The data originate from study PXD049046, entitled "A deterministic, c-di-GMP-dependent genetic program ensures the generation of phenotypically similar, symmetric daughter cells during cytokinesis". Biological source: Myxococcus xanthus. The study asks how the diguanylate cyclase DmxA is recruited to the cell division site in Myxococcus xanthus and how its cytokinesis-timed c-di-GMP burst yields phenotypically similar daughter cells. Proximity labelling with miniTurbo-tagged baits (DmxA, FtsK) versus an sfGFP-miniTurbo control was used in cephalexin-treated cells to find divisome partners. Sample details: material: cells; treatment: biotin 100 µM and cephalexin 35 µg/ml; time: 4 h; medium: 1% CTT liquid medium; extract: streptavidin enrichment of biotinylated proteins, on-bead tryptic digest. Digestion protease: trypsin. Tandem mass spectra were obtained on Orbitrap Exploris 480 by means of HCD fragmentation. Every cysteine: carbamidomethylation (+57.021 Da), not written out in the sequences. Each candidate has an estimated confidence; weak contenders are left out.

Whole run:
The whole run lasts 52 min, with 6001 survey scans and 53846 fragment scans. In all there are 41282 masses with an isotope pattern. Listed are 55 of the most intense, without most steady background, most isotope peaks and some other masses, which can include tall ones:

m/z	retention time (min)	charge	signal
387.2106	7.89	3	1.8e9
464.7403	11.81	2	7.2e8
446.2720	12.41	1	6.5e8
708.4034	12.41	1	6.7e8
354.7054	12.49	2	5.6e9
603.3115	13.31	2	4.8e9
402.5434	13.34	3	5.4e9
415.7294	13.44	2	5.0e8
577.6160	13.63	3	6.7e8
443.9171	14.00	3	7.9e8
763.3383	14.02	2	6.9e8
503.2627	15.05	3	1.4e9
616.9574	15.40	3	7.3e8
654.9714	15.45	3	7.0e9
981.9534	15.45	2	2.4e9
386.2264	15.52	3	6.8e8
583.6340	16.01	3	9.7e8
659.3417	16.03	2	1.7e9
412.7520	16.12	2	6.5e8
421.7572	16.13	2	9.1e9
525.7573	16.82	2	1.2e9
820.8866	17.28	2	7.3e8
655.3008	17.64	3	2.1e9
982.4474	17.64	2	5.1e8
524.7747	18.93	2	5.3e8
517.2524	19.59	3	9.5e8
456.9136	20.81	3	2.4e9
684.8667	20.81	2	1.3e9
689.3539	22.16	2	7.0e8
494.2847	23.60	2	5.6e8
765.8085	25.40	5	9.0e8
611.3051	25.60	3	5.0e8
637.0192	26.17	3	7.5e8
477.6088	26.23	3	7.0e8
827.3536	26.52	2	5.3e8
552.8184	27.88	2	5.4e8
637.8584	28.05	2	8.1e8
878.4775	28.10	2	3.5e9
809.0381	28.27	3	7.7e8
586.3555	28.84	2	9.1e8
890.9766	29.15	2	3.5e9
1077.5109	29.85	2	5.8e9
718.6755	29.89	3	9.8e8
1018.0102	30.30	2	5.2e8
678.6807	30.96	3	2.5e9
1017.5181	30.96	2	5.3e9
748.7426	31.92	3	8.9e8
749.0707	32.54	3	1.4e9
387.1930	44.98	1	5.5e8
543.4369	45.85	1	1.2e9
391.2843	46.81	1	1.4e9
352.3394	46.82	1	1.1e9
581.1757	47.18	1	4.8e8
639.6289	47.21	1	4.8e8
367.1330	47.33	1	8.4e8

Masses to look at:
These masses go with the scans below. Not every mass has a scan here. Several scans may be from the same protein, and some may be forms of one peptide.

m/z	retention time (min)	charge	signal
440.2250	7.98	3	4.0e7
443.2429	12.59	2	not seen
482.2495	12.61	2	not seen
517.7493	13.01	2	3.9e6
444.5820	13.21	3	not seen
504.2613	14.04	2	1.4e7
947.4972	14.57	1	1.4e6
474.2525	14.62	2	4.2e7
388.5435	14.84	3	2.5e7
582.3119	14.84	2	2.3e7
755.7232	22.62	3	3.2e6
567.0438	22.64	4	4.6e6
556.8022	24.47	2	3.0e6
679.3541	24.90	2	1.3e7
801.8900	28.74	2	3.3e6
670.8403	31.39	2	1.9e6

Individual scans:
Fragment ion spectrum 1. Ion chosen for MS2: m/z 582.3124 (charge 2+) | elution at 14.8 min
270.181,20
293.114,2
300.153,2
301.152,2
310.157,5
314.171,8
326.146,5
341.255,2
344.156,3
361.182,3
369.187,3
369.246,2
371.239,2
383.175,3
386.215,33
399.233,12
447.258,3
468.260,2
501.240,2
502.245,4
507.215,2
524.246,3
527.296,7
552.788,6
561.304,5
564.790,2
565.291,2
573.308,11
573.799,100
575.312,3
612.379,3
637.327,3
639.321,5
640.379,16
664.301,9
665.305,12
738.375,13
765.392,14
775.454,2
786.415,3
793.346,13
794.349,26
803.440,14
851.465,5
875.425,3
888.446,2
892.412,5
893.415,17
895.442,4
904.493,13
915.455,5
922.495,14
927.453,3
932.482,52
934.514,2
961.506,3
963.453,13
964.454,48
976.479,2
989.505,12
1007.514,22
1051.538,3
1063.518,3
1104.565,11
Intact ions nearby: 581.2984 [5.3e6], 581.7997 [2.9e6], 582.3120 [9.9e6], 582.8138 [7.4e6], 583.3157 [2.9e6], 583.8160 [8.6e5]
Peptide call: RLEQLYEGR
Match confidence: very strong
Alternative assignments: none found
Protein: MJ0042 family finger-like domain/tetratricopeptide repeat protein (MXAN_1942, Q1DAZ3)
Fragment assignments:
293.114: YE internal
344.156: y3-NH3
361.182: y3
371.239: a3
399.233: b3
507.215: y4-NH3
524.246: y4
527.296: b4
573.308: precursor-H2O++
573.799: precursor-NH3++
612.379: a5
637.327: y5
640.379: b5
765.392: y6
786.415: b6-NH3
803.440: b6
904.493: a7
915.455: b7-NH3
932.482: b7
961.506: a8
989.505: b8
1007.514: y8
Probably mixed in: VVAVEYDPNR/2 at m/z 581.30, with b3 270.181, b4 369.246, y3 386.215, y4 501.240, y5 664.301, y6 793.346, y7 892.412, y8 963.453

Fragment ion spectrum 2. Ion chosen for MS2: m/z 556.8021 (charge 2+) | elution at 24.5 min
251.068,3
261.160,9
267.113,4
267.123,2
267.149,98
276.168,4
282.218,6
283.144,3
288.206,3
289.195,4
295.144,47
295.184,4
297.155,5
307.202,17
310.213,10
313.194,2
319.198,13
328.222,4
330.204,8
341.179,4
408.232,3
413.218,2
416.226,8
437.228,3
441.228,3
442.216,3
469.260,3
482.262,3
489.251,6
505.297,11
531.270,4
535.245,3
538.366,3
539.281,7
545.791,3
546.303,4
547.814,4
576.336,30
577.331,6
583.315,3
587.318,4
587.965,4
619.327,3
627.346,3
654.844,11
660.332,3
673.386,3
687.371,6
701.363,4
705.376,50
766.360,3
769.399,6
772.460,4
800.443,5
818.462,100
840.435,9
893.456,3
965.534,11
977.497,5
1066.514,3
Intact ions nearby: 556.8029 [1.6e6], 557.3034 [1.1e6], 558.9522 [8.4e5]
Peptide call: FFLEASVTAK
Match confidence: very strong
Alternative assignments: none found
Protein: non-specific serine/threonine protein kinase (HNV28_35600, A0A7Y4MUV7)
Fragment assignments:
261.160: FL internal
267.149: a2
295.144: b2
319.198: y3
408.232: b3
505.297: y5
576.336: y6
687.371: y7-H2O
705.376: y7
800.443: y8-H2O
818.462: y8
965.534: y9

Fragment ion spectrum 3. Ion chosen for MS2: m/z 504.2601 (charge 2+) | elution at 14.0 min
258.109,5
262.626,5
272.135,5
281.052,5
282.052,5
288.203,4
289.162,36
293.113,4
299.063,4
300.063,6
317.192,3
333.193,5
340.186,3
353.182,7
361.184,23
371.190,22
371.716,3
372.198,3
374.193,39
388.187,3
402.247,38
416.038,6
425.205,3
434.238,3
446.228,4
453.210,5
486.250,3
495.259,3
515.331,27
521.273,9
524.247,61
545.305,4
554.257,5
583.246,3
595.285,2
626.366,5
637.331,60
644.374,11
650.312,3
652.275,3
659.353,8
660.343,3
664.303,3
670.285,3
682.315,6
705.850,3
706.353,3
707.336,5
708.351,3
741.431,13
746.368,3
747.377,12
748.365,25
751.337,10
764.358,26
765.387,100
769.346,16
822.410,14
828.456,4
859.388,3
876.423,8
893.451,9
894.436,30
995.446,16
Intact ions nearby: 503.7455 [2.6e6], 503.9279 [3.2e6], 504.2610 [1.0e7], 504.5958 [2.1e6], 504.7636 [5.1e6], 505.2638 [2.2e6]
Relative to scan 1, this peptide measures about 156.10 Da lighter. The peaks in common include that scan's y3, y4, y5 and y6. Shifted by that mass: scan 1's b4 to 371.190 (b3 here).
Peptide call: LEQLYEGR
Match confidence: very strong
Alternative assignments: none found
Protein: MJ0042 family finger-like domain/tetratricopeptide repeat protein (MXAN_1942, Q1DAZ3)
Fragment assignments:
258.109: EQ internal
262.626: y4++
293.113: YE internal
353.182: b3-H2O
361.184: y3
371.190: b3
374.193: y6-H2O++
495.259: precursor-H2O++
524.247: y4
637.331: y5
747.377: y6-H2O
748.365: y6-NH3
765.387: y6
876.423: y7-H2O
894.436: y7
Probably mixed in: VSEHTQSPEILGGR/3 at m/z 503.93, with y3 289.162, y4 402.247, b4 453.210, y5 515.331, b5 554.257, y6 644.374, b6 682.315, y7 741.431, b7 769.346, y8 828.456, b9 995.446

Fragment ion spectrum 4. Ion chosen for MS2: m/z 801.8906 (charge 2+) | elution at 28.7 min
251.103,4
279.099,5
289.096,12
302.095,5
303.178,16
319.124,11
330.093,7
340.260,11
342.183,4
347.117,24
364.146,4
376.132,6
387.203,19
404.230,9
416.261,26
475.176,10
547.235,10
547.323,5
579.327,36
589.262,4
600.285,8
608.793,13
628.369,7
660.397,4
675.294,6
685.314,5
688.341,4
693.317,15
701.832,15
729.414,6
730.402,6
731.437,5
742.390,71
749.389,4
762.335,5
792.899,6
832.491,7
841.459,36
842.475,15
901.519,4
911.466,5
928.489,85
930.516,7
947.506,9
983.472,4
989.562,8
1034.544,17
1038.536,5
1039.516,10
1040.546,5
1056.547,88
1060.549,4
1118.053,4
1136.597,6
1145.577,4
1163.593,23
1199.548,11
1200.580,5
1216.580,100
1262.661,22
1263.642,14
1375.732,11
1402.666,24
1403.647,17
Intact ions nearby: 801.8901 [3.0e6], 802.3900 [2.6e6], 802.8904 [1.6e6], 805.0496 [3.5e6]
Peptide call: SLWCQSVYYLQR
Match confidence: very strong
Alternative assignments: none found
Protein: MJ0042 family finger-like domain/tetratricopeptide repeat protein (MXAN_1942, Q1DAZ3)
Fragment assignments:
289.096: CQ internal
303.178: y2
319.124: WC-CO internal
347.117: WC internal
376.132: CQS internal
387.203: b3
416.261: y3
475.176: WCQ internal
547.235: b4
579.327: y4
600.285: y9-NH3++
608.793: y9++
675.294: b5
693.317: y10-NH3++
701.832: y10++
742.390: y5
841.459: y6
911.466: y7-NH3
928.489: y7
1038.536: y8-H2O
1039.516: y8-NH3
1056.547: y8
1199.548: y9-NH3
1216.580: y9
1402.666: y10

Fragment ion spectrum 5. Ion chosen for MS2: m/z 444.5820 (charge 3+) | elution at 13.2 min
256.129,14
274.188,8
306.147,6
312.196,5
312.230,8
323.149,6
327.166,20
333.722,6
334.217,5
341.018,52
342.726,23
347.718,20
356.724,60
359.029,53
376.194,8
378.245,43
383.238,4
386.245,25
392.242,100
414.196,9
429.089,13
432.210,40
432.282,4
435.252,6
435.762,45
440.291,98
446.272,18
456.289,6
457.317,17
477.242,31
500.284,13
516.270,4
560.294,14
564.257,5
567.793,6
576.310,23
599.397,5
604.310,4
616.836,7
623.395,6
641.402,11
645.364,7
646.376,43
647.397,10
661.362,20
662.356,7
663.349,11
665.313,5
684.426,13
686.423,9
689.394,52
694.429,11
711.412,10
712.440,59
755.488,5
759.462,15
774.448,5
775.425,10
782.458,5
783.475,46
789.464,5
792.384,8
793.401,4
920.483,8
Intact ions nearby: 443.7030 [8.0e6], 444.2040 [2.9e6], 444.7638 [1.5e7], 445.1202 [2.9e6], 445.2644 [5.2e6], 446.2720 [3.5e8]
Peptide call: VLAQKEYPEVR
Match confidence: strong
Alternative assignments: none found
Protein: MJ0042 family finger-like domain/tetratricopeptide repeat protein (MXAN_1942, Q1DAZ3)
Fragment assignments:
274.188: y2
500.284: y4
560.294: y9++
616.836: y10++
663.349: y5
792.384: y6
920.483: y7
Probably mixed in: VVLVTGGSR/2 at m/z 444.27, with b3 312.230, y4 376.194, y5 477.242, y6 576.310, y7 689.394

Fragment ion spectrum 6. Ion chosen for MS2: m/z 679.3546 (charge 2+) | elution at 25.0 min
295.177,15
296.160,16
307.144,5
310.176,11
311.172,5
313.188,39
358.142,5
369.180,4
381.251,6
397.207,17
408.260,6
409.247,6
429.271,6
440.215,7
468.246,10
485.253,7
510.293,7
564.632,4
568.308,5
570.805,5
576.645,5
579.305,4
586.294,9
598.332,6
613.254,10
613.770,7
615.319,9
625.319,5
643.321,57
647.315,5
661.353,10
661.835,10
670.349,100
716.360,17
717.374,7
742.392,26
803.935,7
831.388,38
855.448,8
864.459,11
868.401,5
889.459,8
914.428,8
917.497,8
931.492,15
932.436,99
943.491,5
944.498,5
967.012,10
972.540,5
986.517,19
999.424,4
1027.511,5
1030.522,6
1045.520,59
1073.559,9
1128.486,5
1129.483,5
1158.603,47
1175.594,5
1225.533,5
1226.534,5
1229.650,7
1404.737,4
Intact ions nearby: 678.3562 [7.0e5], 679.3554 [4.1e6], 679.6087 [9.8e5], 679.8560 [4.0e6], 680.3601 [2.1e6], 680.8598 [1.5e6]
Peptide call: QALLTDTFASYK
Match confidence: very strong
Alternative assignments: none found
Protein: MJ0042 family finger-like domain/tetratricopeptide repeat protein (MXAN_1942, Q1DAZ3)
Fragment assignments:
295.177: b3-H2O
296.160: b3-NH3
310.176: y2
313.188: b3
397.207: y3
408.260: b4-H2O
409.247: b4-NH3
468.246: y4
510.293: b5-NH3
570.805: y10-H2O++
615.319: y5
625.319: b6-NH3
670.349: precursor-H2O++
716.360: y6
831.388: y7
914.428: y8-H2O
932.436: y8
943.491: b9-H2O
944.498: b9-H2O isotope
1027.511: y9-H2O
1030.522: b10-H2O
1045.520: y9
1158.603: y10
1229.650: y11

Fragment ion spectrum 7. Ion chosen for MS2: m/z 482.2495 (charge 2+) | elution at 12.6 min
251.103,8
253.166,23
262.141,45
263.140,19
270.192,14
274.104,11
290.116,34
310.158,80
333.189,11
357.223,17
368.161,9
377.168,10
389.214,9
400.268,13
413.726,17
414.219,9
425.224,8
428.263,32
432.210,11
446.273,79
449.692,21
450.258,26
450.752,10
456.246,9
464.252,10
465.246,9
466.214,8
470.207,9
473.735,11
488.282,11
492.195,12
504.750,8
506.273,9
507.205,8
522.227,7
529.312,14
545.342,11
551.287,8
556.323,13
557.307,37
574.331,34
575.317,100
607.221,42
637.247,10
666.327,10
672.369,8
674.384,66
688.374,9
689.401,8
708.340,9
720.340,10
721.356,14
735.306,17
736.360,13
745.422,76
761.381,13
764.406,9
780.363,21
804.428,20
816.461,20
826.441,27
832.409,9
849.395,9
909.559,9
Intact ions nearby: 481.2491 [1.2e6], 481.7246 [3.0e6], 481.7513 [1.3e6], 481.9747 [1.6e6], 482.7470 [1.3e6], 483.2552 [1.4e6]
Peptide call: M[+15.9949]AAVSVVDR
Match confidence: very strong
Alternative assignments: none found
Protein: MJ0042 family finger-like domain/tetratricopeptide repeat protein (MXAN_1942, Q1DAZ3)
Fragment assignments:
290.116: b3
389.214: y3
473.735: precursor-NH3++
488.282: y4
557.307: y5-H2O
575.317: y5
674.384: y6
745.422: y7
816.461: y8

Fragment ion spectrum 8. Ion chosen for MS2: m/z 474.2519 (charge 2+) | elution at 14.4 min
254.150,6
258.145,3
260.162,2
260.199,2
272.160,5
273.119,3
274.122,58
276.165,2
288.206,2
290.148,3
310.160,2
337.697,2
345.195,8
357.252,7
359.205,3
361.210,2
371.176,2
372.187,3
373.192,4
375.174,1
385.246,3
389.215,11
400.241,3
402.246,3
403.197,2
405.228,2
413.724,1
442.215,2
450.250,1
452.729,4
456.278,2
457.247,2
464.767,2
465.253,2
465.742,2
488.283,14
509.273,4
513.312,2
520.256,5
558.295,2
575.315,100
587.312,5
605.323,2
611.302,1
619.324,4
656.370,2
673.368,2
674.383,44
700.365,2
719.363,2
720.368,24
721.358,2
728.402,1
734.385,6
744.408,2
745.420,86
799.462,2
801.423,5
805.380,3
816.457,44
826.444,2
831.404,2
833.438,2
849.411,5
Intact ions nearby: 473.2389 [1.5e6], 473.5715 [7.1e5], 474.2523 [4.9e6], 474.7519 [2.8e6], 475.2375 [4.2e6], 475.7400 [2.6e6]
Compared with scan 7, the neutral mass is about 16.00 Da lighter. Recurring here: scan 7's y3, y4, y5, y6, y7 and y8. Moved by the same mass: scan 7's b3 to 274.122.
Peptide call: MAAVSVVDR
Match confidence: very strong
Alternative assignments: none found
Protein: MJ0042 family finger-like domain/tetratricopeptide repeat protein (MXAN_1942, Q1DAZ3)
Fragment assignments:
258.145: AVS internal
273.119: y2-NH3
274.122: b3
290.148: y2
337.697: y6++
345.195: a4
372.187: y3-NH3
373.192: b4
385.246: VSVV internal
389.215: y3
442.215: b5-H2O
465.742: precursor-NH3++
488.283: y4
575.315: y5
656.370: y6-H2O
674.383: y6
745.420: y7
816.457: y8

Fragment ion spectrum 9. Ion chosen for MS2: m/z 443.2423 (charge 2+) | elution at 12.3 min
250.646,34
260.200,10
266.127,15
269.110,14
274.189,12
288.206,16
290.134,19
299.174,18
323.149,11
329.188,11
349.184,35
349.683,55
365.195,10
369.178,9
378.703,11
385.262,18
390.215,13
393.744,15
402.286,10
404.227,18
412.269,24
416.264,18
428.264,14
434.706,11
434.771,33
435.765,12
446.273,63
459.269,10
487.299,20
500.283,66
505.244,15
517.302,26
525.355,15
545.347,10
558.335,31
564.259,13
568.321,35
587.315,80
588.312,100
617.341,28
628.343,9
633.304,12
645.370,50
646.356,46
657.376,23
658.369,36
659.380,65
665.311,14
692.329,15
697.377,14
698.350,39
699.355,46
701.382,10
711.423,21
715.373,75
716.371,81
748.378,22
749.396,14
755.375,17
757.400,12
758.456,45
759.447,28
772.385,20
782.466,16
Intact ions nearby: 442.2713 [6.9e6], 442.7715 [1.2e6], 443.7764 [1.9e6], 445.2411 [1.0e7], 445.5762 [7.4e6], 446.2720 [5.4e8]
Peptide call: AVQSPLDR
Match confidence: strong
Alternative assignments: none found
Protein: non-specific serine/threonine protein kinase (HNV28_35600, A0A7Y4MUV7)
Fragment assignments:
250.646: y4++
299.174: b3
349.184: y6-H2O++
369.178: b4-NH3
500.283: y4
587.315: y5
698.350: y6-NH3
715.373: y6

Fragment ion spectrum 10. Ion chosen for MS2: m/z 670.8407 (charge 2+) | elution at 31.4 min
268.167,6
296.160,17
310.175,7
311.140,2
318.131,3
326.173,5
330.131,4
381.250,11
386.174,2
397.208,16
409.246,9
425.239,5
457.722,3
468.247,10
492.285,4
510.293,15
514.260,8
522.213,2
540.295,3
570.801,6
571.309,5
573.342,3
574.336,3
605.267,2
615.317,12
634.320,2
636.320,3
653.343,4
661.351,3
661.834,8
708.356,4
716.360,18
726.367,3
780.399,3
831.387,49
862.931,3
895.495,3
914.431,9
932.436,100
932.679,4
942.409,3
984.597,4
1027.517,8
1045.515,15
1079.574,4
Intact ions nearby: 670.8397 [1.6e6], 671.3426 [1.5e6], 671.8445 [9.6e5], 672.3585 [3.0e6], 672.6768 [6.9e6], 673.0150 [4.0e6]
Relative to scan 6, the neutral mass is about 17.03 Da lighter. Recurring here: scan 6's y2, y3, y4, y5, y6, y7, y8 and y9. Shifted by that mass: scan 6's b3 to 296.160.
Peptide call: [-17.0265]-QALLTDTFASYK
Match confidence: very strong
Alternative assignments: none found
Protein: MJ0042 family finger-like domain/tetratricopeptide repeat protein (MXAN_1942, Q1DAZ3)
Fragment assignments:
268.167: a3
296.160: b3
310.175: y2
318.131: TDT internal
381.250: a4
397.208: y3
409.246: b4
457.722: y8-H2O++
468.247: y4
492.285: b5-H2O
510.293: b5
514.260: y9-H2O++
570.801: y10-H2O++
615.317: y5
661.834: precursor-H2O++
708.356: b7-H2O
716.360: y6
726.367: b7
831.387: y7
914.431: y8-H2O
932.436: y8
1027.517: y9-H2O
1045.515: y9

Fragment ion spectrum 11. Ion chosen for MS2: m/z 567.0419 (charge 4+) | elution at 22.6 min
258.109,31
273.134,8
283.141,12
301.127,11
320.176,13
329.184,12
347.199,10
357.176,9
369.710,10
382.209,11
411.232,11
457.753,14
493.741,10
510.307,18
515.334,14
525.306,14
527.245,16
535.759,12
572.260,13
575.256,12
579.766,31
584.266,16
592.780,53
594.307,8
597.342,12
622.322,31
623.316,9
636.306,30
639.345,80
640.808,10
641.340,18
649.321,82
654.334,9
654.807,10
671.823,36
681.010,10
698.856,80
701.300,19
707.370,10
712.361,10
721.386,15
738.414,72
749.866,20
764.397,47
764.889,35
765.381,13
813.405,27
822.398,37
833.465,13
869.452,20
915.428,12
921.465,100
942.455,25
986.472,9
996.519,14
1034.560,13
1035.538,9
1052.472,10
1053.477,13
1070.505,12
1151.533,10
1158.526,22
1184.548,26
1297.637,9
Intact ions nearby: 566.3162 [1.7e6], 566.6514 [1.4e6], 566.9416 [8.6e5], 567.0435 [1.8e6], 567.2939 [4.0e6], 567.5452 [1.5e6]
Peptide call: DLKPANVMVLNQETDHDVVK
Match confidence: very strong
Alternative assignments: none found
Protein: non-specific serine/threonine protein kinase (HNV28_35600, A0A7Y4MUV7)
Fragment assignments:
283.141: PAN internal
320.176: b6++
369.710: b7++
382.209: PANV internal
411.232: KPAN internal
525.306: b5
527.245: y9-NH3++
535.759: y9++
584.266: y10-NH3++
592.780: y10++
622.322: b6-NH3
639.345: b6
640.808: y11-NH3++
649.321: y11++
698.856: y12++
712.361: y6
721.386: b7-NH3
738.414: b7
813.405: y7
869.452: b8
942.455: y8
1053.477: y9-NH3
1070.505: y9
1184.548: y10
1297.637: y11
Probably mixed in: AEGVALGDATLEHMER/3 at m/z 566.94, with b3 258.109, b4 357.176, y4 572.260, y5 701.300, y7 915.428, y8 986.472, y10 1158.526

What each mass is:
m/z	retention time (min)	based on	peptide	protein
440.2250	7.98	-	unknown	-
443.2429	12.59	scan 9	AVQSPLDR	non-specific serine/threonine protein kinase (A0A7Y4MUV7)
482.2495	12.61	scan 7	M[+15.9949]AAVSVVDR	MJ0042 family finger-like domain/tetratricopeptide repeat protein (Q1DAZ3)
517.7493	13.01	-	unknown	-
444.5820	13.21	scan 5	VLAQKEYPEVR	MJ0042 family finger-like domain/tetratricopeptide repeat protein (Q1DAZ3)
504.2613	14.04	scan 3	LEQLYEGR	MJ0042 family finger-like domain/tetratricopeptide repeat protein (Q1DAZ3)
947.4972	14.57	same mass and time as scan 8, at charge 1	MAAVSVVDR	MJ0042 family finger-like domain/tetratricopeptide repeat protein (Q1DAZ3)
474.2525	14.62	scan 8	MAAVSVVDR	MJ0042 family finger-like domain/tetratricopeptide repeat protein (Q1DAZ3)
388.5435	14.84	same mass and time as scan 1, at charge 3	RLEQLYEGR	MJ0042 family finger-like domain/tetratricopeptide repeat protein (Q1DAZ3)
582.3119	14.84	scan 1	RLEQLYEGR	MJ0042 family finger-like domain/tetratricopeptide repeat protein (Q1DAZ3)
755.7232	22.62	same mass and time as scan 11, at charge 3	DLKPANVMVLNQETDHDVVK	non-specific serine/threonine protein kinase (A0A7Y4MUV7)
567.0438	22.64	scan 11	DLKPANVMVLNQETDHDVVK	non-specific serine/threonine protein kinase (A0A7Y4MUV7)
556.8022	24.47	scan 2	FFLEASVTAK	non-specific serine/threonine protein kinase (A0A7Y4MUV7)
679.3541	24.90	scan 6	QALLTDTFASYK	MJ0042 family finger-like domain/tetratricopeptide repeat protein (Q1DAZ3)
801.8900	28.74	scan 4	SLWCQSVYYLQR	MJ0042 family finger-like domain/tetratricopeptide repeat protein (Q1DAZ3)
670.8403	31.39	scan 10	[-17.0265]-QALLTDTFASYK	MJ0042 family finger-like domain/tetratricopeptide repeat protein (Q1DAZ3)

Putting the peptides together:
- Scans 1, 3, 4, 5, 6, 7, 8 and 10: 6 peptides of MJ0042 family finger-like domain/tetratricopeptide repeat protein (MXAN_1942, Q1DAZ3). These scans cover residues 806-823, 887-898 and 907-929 of its 1628 residues.
- Scans 2, 9 and 11: 3 peptides of non-specific serine/threonine protein kinase (HNV28_35600, A0A7Y4MUV7). These scans cover residues 45-52, 75-84 and 154-173 of its 400 residues.